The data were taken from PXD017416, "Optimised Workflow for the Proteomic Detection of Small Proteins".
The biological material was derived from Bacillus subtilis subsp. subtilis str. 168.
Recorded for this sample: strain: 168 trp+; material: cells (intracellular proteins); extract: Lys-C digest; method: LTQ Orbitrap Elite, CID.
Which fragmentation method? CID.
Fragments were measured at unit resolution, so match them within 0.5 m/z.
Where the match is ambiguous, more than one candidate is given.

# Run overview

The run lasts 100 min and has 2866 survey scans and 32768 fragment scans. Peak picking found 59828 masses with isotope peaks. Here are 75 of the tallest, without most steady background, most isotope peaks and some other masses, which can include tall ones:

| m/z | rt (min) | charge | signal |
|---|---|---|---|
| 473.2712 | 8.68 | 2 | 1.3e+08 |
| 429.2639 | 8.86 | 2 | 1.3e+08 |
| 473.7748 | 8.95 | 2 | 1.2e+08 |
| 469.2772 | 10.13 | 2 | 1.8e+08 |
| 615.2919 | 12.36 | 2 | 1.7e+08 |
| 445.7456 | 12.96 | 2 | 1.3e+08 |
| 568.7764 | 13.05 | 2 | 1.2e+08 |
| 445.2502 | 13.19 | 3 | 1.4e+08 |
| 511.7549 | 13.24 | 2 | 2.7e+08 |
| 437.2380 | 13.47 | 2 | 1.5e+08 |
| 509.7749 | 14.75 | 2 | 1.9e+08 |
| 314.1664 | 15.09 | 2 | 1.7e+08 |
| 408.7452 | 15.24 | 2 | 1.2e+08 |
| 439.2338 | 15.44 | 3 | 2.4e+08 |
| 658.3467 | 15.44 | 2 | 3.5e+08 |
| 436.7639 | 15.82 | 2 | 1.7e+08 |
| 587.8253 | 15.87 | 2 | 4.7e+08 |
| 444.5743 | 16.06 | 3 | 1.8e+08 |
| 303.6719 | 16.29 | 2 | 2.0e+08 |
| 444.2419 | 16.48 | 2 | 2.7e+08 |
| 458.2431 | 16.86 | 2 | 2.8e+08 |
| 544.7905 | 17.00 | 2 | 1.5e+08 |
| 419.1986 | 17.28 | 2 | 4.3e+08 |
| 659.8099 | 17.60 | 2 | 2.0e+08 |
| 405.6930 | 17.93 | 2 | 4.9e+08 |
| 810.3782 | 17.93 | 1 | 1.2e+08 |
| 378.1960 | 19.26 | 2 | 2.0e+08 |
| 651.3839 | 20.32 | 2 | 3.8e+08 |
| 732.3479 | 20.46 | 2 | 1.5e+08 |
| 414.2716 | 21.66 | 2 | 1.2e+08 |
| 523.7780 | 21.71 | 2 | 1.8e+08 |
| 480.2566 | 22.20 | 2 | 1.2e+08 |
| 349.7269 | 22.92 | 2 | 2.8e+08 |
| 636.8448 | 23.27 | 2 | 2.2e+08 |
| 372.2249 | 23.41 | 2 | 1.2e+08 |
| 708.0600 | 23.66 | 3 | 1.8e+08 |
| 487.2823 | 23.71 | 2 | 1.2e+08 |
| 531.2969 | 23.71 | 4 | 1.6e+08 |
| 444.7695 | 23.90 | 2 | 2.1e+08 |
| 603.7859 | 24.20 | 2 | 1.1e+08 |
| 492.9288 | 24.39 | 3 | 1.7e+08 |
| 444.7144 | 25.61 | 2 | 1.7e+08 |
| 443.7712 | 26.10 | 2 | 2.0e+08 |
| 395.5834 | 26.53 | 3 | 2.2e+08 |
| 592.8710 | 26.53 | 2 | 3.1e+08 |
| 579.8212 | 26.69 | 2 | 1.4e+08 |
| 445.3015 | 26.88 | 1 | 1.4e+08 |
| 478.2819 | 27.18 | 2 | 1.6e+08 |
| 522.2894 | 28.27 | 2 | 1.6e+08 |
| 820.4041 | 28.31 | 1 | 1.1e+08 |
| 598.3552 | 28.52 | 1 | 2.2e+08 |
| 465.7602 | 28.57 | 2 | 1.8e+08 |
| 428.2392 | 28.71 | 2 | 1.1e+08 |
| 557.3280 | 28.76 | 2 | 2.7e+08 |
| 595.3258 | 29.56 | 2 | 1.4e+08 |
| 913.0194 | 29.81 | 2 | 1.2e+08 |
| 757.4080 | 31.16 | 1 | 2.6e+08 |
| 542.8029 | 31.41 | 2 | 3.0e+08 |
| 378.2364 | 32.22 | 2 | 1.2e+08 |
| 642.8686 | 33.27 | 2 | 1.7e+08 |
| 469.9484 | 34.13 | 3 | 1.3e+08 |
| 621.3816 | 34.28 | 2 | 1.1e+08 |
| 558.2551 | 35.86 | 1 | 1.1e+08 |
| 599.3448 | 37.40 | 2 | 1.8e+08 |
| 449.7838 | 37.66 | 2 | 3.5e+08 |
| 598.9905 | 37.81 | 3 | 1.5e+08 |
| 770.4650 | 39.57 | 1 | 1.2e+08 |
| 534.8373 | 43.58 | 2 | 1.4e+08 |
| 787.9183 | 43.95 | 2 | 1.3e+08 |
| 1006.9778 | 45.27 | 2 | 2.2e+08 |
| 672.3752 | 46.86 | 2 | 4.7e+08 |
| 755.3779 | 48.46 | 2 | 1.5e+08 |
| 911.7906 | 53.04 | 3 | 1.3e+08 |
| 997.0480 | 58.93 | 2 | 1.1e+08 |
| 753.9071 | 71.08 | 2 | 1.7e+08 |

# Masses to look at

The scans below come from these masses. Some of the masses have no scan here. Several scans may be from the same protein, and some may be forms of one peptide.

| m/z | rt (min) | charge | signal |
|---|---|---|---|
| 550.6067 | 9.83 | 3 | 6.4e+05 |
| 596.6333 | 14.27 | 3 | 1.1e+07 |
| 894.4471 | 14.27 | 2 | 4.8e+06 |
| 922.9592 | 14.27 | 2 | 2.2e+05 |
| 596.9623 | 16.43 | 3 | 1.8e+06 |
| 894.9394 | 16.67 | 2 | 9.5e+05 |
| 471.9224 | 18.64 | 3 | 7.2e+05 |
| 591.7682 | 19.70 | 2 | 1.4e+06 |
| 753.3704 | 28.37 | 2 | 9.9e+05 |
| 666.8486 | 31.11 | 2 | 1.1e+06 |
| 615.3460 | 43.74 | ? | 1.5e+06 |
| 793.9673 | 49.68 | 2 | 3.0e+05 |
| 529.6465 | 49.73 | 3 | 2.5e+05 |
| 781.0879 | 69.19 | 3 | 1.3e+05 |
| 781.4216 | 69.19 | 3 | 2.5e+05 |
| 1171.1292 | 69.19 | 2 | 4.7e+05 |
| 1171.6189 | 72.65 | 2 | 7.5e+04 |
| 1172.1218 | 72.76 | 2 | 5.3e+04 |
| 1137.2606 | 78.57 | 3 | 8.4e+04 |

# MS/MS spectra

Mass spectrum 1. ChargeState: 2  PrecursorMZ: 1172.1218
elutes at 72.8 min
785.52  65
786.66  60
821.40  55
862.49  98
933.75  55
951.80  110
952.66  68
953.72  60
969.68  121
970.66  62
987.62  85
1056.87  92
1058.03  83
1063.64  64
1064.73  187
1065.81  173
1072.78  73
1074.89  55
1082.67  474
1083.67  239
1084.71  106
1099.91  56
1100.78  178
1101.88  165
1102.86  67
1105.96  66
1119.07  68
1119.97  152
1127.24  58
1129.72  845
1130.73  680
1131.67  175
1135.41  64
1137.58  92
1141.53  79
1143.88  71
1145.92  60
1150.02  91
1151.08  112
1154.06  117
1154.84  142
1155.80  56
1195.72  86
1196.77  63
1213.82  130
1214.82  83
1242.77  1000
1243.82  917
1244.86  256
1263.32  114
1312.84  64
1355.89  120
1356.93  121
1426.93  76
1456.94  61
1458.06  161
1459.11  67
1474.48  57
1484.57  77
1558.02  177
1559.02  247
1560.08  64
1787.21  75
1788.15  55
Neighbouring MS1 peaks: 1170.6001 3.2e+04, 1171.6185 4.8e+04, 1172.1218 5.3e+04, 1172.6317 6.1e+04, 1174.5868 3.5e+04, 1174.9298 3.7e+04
Peak identities:
b7: 785.52
y8: 862.49
b9-H2O: 969.68
b9: 987.62
a10: 1072.78
b10-H2O: 1082.67
b10: 1100.78
y11: 1129.72
y11 isotope: 1130.73
b11-H2O: 1195.72
b11: 1213.82
b11 isotope: 1214.82
y12: 1242.77
y12 isotope: 1243.82
y13: 1355.89
y13 isotope: 1356.93
y14: 1456.94
y15: 1558.02
Peptide: IDQSLDITTILPAVQ(deam)EAIESGK isolated at M+1 (confidence 0.75)
From: Glutamate synthase [NADPH] large chain (gltA, P39812), if the peptide is right

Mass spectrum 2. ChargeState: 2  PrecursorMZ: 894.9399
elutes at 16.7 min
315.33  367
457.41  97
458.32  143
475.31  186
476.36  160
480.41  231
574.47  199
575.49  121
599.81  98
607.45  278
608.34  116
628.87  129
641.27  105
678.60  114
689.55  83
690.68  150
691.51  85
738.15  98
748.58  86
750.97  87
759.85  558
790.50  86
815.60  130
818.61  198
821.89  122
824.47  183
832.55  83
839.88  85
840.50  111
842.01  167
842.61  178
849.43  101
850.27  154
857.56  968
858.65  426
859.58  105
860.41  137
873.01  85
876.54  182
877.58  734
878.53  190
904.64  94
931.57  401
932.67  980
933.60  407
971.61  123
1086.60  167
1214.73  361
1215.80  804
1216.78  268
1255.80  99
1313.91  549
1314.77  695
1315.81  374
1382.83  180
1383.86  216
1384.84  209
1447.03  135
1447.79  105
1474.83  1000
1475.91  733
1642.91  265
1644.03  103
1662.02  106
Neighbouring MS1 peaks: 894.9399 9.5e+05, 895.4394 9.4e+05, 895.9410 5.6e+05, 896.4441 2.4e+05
Peak identities:
y3: 315.33
y4-H2O: 457.41
y4-NH3: 458.32
y4: 475.31
y5: 574.47
y11++: 628.87
y12++: 678.60
b6: 689.55
b13++: 738.15
y13++: 759.85
a7: 790.50
b7: 818.61
y8-NH3: 840.50
y8: 857.56
y8 isotope: 858.65
a8: 904.64
b8: 932.67
b8 isotope: 933.60
y9: 971.61
b10: 1086.60
b11: 1215.80
b11 isotope: 1216.78
b12: 1314.77
b12 isotope: 1315.81
b13: 1474.83
b13 isotope: 1475.91
b15: 1642.91
b15 isotope: 1644.03
Peptide: AAQYVRQ(deam)NPGEVC(cam)PAK (confidence 0.75); alternatively AAQ(deam)YVRQNPGEVC(cam)PAK (confidence 0.15)
Too few site-determining ions to place the modification firmly.
From: Alkyl hydroperoxide reductase C (ahpC, P80239)

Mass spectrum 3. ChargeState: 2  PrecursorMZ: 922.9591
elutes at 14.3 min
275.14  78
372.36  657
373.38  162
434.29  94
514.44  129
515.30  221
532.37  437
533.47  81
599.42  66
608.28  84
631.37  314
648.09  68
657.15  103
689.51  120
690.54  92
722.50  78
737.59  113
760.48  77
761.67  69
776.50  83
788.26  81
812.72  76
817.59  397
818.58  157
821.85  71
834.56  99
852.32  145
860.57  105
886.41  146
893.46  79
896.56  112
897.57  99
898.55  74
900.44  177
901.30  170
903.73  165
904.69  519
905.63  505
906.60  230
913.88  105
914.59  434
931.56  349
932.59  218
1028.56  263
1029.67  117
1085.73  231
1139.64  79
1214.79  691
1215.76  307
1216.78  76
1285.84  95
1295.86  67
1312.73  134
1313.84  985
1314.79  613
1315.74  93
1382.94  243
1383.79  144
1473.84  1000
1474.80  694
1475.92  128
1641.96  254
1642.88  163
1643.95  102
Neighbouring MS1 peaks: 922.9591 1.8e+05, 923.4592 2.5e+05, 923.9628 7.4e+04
Peak identities: no ion series assigned
Peptide: unassigned

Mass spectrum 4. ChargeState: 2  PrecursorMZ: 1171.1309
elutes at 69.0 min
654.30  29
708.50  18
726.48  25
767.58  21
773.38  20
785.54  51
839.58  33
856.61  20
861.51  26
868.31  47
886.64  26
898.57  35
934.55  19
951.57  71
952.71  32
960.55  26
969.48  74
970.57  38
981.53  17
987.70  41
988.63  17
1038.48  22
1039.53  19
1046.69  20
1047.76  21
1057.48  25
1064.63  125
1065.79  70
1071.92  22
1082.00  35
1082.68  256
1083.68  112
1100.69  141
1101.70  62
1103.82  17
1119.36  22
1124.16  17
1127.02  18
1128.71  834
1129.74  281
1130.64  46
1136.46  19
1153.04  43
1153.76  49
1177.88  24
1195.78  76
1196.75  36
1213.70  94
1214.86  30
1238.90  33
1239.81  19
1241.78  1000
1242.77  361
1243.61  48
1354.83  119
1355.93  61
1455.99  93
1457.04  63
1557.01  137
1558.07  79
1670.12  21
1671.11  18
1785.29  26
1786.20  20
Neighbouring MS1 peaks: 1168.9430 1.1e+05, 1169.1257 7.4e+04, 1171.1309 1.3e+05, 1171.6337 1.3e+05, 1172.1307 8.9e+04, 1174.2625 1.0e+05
Peak identities:
b7-H2O: 767.58
b7: 785.54
y8: 861.51
b8: 886.64
y9: 960.55
b9: 987.70
b9 isotope: 988.63
b10-H2O: 1082.68
b10: 1100.69
b10 isotope: 1101.70
y11: 1128.71
y11 isotope: 1129.74
b11-H2O: 1195.78
b11: 1213.70
b11 isotope: 1214.86
y12: 1241.78
y12 isotope: 1242.77
y13: 1354.83
y13 isotope: 1355.93
y14: 1455.99
y14 isotope: 1457.04
y15: 1557.01
y15 isotope: 1558.07
y16: 1670.12
y16 isotope: 1671.11
Peptide: IDQSLDITTILPAVQEAIESGK (confidence 0.90)
From: Glutamate synthase [NADPH] large chain (gltA, P39812)

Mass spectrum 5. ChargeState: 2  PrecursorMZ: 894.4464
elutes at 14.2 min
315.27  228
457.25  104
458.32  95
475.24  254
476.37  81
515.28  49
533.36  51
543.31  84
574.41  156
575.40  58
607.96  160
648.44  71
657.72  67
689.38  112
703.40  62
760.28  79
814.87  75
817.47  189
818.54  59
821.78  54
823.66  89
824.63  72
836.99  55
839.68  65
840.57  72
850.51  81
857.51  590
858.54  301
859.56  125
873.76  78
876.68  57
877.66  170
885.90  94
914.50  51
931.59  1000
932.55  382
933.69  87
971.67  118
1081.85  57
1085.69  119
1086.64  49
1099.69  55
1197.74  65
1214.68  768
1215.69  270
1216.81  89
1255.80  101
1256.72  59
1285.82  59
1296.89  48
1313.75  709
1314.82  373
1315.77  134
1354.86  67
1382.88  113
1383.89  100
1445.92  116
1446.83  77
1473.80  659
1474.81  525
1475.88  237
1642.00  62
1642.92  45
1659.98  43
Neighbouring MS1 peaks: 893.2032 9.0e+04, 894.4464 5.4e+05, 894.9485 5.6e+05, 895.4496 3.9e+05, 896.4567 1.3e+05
Peak identities:
y3: 315.27
y4-H2O: 457.25
y4: 475.24
y4 isotope: 476.37
b5-H2O: 515.28
b5: 533.36
b10++: 543.31
y5: 574.41
y5 isotope: 575.40
b11++: 607.96
b6: 689.38
y6: 703.40
b7: 817.47
b7 isotope: 818.54
y14++: 823.66
y8-NH3: 840.57
y8: 857.51
y8 isotope: 858.54
b8-NH3: 914.50
b8: 931.59
b8 isotope: 932.55
y9: 971.67
b10: 1085.69
b10 isotope: 1086.64
y10: 1099.69
b11-NH3: 1197.74
b11: 1214.68
b11 isotope: 1215.69
y11: 1255.80
y11 isotope: 1256.72
a12: 1285.82
b12: 1313.75
b12 isotope: 1314.82
y12: 1354.86
b13: 1473.80
b13 isotope: 1474.81
b15: 1642.00
b15 isotope: 1642.92
Peptide: AAQYVRQNPGEVC(cam)PAK (confidence 0.99)
From: Alkyl hydroperoxide reductase C (ahpC, P80239)

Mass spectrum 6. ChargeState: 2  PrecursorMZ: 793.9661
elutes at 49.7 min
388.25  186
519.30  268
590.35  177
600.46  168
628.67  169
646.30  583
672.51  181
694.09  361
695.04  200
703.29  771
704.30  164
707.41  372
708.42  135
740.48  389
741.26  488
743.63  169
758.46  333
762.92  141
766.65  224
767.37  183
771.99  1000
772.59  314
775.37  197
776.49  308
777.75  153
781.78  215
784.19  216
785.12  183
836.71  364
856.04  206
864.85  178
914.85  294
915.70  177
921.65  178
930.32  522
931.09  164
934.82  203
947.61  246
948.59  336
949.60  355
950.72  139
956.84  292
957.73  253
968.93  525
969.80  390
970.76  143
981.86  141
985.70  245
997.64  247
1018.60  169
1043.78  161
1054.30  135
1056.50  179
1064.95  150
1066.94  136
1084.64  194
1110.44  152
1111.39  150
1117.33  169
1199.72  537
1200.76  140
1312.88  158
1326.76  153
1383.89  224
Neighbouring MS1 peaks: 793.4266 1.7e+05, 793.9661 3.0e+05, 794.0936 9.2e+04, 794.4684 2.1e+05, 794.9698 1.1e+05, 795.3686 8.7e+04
Peak identities:
y4: 388.25
y6: 590.35
y7: 703.29
y7 isotope: 704.30
y14++: 743.63
y9: 930.32
b9: 997.64
y10: 1043.78
b10: 1084.64
b11: 1199.72
b11 isotope: 1200.76
b12: 1312.88
b13: 1383.89
Peptide: TPFVVIRALSDIAGK (confidence 0.99)
From: 5'-methylthioadenosine/S-adenosylhomocysteine nucleosidase (mtnN, O32028)

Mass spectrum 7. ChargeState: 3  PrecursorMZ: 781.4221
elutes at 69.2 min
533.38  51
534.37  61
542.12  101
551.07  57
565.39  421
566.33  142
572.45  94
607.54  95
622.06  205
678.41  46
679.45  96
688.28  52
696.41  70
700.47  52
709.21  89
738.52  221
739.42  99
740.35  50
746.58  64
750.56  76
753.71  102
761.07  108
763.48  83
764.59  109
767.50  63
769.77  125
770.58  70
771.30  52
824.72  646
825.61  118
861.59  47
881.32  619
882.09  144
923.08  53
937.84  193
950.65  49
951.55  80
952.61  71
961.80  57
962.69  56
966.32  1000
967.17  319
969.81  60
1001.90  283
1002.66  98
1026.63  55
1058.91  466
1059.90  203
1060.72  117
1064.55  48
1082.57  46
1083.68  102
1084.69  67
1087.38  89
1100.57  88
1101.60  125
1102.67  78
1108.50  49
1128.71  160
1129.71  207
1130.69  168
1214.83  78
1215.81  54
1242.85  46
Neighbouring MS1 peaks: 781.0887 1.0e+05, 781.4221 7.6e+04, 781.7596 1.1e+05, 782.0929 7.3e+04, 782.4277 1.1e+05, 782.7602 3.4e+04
Peak identities:
y5: 533.38
y11++: 565.39
b11++: 607.54
y12++: 622.06
y13++: 678.41
b19++: 1026.63
b10-H2O: 1082.57
b10: 1100.57
y11: 1129.71
y11 isotope: 1130.69
y12: 1242.85
Peptide: IDQSLDITTILPAVQ(deam)EAIESGK (confidence 0.20); alternatively IDQSLDITTILPAVQEAIESGK isolated at M+1 (confidence 0.05)
The 1 Da shift has two readings: isotope or deamidation.
From: Glutamate synthase [NADPH] large chain (gltA, P39812), if the peptide is right

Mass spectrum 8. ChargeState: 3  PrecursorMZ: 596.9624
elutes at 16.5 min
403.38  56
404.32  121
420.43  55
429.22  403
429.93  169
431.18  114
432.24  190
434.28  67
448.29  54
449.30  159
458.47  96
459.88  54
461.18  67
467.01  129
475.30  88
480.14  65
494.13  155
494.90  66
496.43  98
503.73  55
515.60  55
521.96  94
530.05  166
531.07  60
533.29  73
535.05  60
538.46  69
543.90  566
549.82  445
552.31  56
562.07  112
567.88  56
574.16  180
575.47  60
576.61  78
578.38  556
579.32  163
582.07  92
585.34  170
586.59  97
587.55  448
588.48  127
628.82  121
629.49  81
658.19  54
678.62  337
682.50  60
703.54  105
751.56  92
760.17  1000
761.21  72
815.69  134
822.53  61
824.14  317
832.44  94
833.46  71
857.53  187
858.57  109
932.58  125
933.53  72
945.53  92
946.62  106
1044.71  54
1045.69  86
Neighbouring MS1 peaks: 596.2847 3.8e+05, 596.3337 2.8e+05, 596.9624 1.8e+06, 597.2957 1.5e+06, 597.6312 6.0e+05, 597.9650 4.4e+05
Peak identities:
y8++: 429.22
b4: 434.28
b8++: 467.01
y4: 475.30
b5: 533.29
b10++: 543.90
y14+++: 549.82
y5: 574.16
y11++: 628.82
y12++: 678.62
y6: 703.54
y7 or y13++: 760.17
y14++: 824.14
y8: 857.53
y8 isotope: 858.57
b8: 932.58
b8 isotope: 933.53
Peptide: AAQYVRQN(deam)PGEVC(cam)PAK (confidence 0.45); alternatively AAQYVRQ(deam)NPGEVC(cam)PAK (confidence 0.40)
Too few site-determining ions to place the modification firmly.
From: Alkyl hydroperoxide reductase C (ahpC, P80239)

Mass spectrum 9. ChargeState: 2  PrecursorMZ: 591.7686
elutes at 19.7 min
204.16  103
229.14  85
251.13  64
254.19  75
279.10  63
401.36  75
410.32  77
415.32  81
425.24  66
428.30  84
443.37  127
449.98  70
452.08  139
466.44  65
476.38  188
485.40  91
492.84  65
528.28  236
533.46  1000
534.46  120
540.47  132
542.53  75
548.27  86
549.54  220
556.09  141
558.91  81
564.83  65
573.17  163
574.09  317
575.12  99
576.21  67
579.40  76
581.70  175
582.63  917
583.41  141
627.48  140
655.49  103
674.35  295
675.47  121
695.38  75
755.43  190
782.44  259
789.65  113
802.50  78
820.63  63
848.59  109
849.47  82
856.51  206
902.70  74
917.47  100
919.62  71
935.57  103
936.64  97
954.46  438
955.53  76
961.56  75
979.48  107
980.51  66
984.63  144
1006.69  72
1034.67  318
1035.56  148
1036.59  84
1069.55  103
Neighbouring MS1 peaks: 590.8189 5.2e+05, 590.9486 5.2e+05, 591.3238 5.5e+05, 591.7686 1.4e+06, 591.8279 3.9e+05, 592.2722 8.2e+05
Peak identities:
y2: 204.16
b2: 229.14
b4: 401.36
y4: 466.44
parent-H2O++: 582.63
y6: 695.38
y7: 782.44
y9: 954.46
y9 isotope: 955.53
b9-H2O: 961.56
b9: 979.48
b9 isotope: 980.51
y10: 1069.55
Peptide: LDGDSNDYVGK (confidence 0.99)
From: Glutamate synthase [NADPH] large chain (gltA, P39812)

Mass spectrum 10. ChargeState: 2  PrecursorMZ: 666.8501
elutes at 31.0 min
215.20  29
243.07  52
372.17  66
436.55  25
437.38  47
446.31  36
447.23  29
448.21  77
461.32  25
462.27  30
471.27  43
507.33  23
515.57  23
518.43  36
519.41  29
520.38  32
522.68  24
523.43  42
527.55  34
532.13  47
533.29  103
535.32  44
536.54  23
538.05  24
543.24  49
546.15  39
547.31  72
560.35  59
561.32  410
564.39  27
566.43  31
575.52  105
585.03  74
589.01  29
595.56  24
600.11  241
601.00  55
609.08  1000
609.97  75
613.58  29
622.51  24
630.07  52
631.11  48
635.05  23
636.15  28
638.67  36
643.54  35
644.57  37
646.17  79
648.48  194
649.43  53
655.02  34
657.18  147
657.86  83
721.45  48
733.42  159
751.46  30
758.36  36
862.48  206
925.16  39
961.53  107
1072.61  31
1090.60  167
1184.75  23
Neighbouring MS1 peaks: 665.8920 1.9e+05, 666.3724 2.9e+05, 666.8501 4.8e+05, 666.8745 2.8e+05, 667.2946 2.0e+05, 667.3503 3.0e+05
Peak identities:
a2: 215.20
b2: 243.07
b3: 372.17
y4: 446.31
b4: 471.27
y5: 575.52
b5: 600.11
b5 isotope: 601.00
parent-H2O++: 657.86
y7: 733.42
b7: 758.36
y8: 862.48
y9: 961.53
y10-H2O: 1072.61
y10: 1090.60
Peptide: LEEVESAESIVK (confidence 0.99)
From: Glutamate synthase [NADPH] large chain (gltA, P39812)

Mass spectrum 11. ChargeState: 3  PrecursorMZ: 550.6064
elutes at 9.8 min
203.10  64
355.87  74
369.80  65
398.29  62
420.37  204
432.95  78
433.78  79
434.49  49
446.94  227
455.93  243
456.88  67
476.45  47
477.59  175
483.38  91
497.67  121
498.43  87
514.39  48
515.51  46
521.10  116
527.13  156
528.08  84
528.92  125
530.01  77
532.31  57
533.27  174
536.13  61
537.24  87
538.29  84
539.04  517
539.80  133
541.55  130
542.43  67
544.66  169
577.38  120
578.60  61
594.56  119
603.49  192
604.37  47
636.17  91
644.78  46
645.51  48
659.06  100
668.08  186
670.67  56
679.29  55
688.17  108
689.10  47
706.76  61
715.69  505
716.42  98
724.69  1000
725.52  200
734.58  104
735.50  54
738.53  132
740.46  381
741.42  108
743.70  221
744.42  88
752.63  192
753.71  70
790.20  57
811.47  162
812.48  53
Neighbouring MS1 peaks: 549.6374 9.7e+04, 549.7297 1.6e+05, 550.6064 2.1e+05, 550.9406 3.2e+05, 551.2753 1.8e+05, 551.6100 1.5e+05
Peak identities:
b2: 203.10
b6++: 369.80
b7++: 420.37
b8-H2O++: 446.94
b8++: 455.93
y4: 476.45
b9++: 537.24
y5: 577.38
y10++: 603.49
y11++: 668.08
y12-H2O++: 715.69
y12++: 724.69
b6: 738.53
y6: 740.46
y6 isotope: 741.42
b13++: 752.63
y13++: 790.20
y7: 811.47
y7 isotope: 812.48
Peptide: AMLERHTAYTNSQK (confidence 0.99)
From: Glutamate synthase [NADPH] large chain (gltA, P39812)

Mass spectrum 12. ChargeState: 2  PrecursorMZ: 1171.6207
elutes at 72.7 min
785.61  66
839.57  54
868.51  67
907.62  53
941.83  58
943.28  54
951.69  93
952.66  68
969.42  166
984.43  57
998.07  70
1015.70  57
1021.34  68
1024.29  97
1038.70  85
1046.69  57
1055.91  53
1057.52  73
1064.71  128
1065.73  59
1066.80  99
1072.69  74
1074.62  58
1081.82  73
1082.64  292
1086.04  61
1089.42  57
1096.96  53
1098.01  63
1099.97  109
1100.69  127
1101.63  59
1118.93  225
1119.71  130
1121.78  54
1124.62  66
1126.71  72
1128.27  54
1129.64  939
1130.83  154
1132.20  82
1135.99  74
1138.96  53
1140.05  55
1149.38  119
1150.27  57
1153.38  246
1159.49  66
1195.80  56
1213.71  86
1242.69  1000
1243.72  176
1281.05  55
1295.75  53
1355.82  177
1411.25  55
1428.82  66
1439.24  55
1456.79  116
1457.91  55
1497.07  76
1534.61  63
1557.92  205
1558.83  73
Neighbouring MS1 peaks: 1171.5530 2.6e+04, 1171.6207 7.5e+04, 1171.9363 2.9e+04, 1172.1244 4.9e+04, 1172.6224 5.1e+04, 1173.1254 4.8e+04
Against scan 4, the neutral mass is about 0.98 Da heavier. Shared peaks include that scan's b7, b10 and b11.
Peak identities:
b7: 785.61
b8-H2O: 868.51
b9-H2O: 969.42
a10: 1072.69
b10-H2O: 1082.64
b10: 1100.69
b10 isotope: 1101.63
y11: 1129.64
y11 isotope: 1130.83
b11-H2O: 1195.80
b11: 1213.71
y12: 1242.69
y12 isotope: 1243.72
y13: 1355.82
y14: 1456.79
y14 isotope: 1457.91
y15: 1557.92
y15 isotope: 1558.83
Peptide: IDQSLDITTILPAVQ(deam)EAIESGK (confidence 0.80)
From: Glutamate synthase [NADPH] large chain (gltA, P39812), if the peptide is right

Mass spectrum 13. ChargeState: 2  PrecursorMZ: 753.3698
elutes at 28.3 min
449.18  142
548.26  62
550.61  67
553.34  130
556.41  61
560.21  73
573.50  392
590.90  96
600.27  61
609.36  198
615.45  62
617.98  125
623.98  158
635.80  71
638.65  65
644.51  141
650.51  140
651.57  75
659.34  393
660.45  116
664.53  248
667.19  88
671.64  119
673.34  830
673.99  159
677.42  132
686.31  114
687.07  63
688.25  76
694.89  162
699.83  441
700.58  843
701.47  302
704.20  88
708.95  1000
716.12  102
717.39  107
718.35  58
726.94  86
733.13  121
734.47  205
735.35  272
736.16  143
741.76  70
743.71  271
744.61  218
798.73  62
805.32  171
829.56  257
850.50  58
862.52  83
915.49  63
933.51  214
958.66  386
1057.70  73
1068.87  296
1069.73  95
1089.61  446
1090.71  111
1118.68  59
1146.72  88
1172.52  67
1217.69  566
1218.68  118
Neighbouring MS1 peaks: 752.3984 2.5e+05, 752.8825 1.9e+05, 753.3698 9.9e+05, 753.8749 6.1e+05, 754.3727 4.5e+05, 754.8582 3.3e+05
Peak identities:
b4: 449.18
b5: 548.26
y6-NH3: 556.41
y6: 573.50
y7: 644.51
b6-H2O: 659.34
b6-H2O isotope: 660.45
b13++: 673.34
b6: 677.42
y8: 701.47
y14++: 704.20
b14++: 708.95
b7: 805.32
y9: 829.56
b8: 862.52
b9-H2O: 915.49
b9: 933.51
y10: 958.66
y11: 1057.70
b10: 1089.61
b10 isotope: 1090.71
a11: 1118.68
b11: 1146.72
y12: 1172.52
b12: 1217.69
b12 isotope: 1218.68
Peptide: VSFDVEQGARGAQAA (confidence 0.99)
From: Cold shock protein CspC (cspC, P39158)

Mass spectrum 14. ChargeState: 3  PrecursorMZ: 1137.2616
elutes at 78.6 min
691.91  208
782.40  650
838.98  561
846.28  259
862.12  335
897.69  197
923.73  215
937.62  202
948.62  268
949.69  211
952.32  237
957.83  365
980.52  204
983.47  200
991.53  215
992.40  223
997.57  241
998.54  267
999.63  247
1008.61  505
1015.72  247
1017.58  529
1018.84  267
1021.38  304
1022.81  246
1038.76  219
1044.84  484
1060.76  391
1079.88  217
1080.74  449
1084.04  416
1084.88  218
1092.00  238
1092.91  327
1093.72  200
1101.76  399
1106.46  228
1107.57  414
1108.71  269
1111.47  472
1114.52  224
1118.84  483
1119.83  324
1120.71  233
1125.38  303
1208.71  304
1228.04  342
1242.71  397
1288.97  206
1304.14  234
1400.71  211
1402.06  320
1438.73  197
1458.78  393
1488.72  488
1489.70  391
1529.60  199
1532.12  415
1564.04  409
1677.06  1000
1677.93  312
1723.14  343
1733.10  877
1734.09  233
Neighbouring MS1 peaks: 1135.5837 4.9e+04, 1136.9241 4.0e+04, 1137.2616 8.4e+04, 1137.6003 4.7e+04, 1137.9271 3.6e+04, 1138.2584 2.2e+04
Peak identities:
b15++ or y14++: 838.98
b9-H2O or y17++: 980.52
b9: 998.54
y18++: 1044.84
b14: 1564.04
y14 or b15: 1677.06
Peptide: GTHLC(cam)TRDGKPVQLLGFRPHGLQLYGDFVK (confidence 0.50)
From: Endoglucanase (V9XM32), if the peptide is right

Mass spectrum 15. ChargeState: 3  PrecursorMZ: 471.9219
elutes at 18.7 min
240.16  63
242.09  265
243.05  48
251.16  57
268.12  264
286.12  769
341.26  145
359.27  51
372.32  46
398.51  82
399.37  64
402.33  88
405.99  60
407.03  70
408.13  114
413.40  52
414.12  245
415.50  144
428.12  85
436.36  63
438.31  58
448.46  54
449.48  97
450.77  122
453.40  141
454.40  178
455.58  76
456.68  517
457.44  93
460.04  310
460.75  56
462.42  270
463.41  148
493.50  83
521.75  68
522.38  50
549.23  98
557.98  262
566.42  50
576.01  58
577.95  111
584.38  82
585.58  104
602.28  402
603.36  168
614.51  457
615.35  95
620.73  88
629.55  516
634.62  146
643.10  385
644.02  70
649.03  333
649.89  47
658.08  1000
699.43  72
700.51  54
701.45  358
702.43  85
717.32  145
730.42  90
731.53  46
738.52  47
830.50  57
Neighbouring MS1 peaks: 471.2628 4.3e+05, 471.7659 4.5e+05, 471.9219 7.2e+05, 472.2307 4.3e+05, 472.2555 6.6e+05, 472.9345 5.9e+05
Peak identities:
y6++: 359.27
b4: 372.32
b9++: 456.68
y9++: 521.75
b6-H2O: 566.42
b6: 584.38
y11++: 629.55
b12++: 634.62
y12++: 658.08
y6: 717.32
y7: 830.50
Peptide: VGSQVIINTSHMK (confidence 0.99)
From: Uncharacterized protein YdhK (ydhK, O05503)

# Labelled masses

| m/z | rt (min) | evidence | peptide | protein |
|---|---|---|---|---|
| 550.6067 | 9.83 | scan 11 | AMLERHTAYTNSQK | gltA |
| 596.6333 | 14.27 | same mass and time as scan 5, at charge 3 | AAQYVRQNPGEVC(cam)PAK | ahpC |
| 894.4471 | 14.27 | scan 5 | AAQYVRQNPGEVC(cam)PAK | ahpC |
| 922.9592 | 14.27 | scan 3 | unassigned | - |
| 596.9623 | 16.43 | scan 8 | AAQYVRQN(deam)PGEVC(cam)PAK (site uncertain) | ahpC |
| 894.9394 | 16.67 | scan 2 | AAQYVRQ(deam)NPGEVC(cam)PAK (site uncertain) | ahpC |
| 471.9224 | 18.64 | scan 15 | VGSQVIINTSHMK | ydhK |
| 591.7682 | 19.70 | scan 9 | LDGDSNDYVGK | gltA |
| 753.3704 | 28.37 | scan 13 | VSFDVEQGARGAQAA | cspC |
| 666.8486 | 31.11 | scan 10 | LEEVESAESIVK | gltA |
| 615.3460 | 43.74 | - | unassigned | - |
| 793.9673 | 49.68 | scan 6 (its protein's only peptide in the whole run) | TPFVVIRALSDIAGK | mtnN (rests on one peptide) |
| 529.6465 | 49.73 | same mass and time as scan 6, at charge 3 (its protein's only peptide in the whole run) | TPFVVIRALSDIAGK | mtnN (rests on one peptide) |
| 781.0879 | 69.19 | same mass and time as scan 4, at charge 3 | IDQSLDITTILPAVQEAIESGK | gltA |
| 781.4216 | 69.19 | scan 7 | IDQSLDITTILPAVQ(deam)EAIESGK (only a guess) | gltA, if the peptide is right |
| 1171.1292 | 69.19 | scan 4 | IDQSLDITTILPAVQEAIESGK | gltA |
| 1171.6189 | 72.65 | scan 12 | IDQSLDITTILPAVQ(deam)EAIESGK (uncertain) | gltA, if the peptide is right |
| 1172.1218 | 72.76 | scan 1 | IDQSLDITTILPAVQ(deam)EAIESGK isolated at M+1 (uncertain) | gltA, if the peptide is right |
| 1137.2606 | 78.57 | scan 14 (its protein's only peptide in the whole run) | GTHLC(cam)TRDGKPVQLLGFRPHGLQLYGDFVK (uncertain) | Endoglucanase (V9XM32), if the peptide is right (rests on one peptide) |

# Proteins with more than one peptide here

- Scans 4, 9, 10 and 11: 4 peptides of Glutamate synthase [NADPH] large chain (gltA, P39812). These scans cover residues 851-862, 1217-1238, 1299-1309 and 1438-1451 of its 1520 residues. Scans 1, 7 and 12 may belong here too.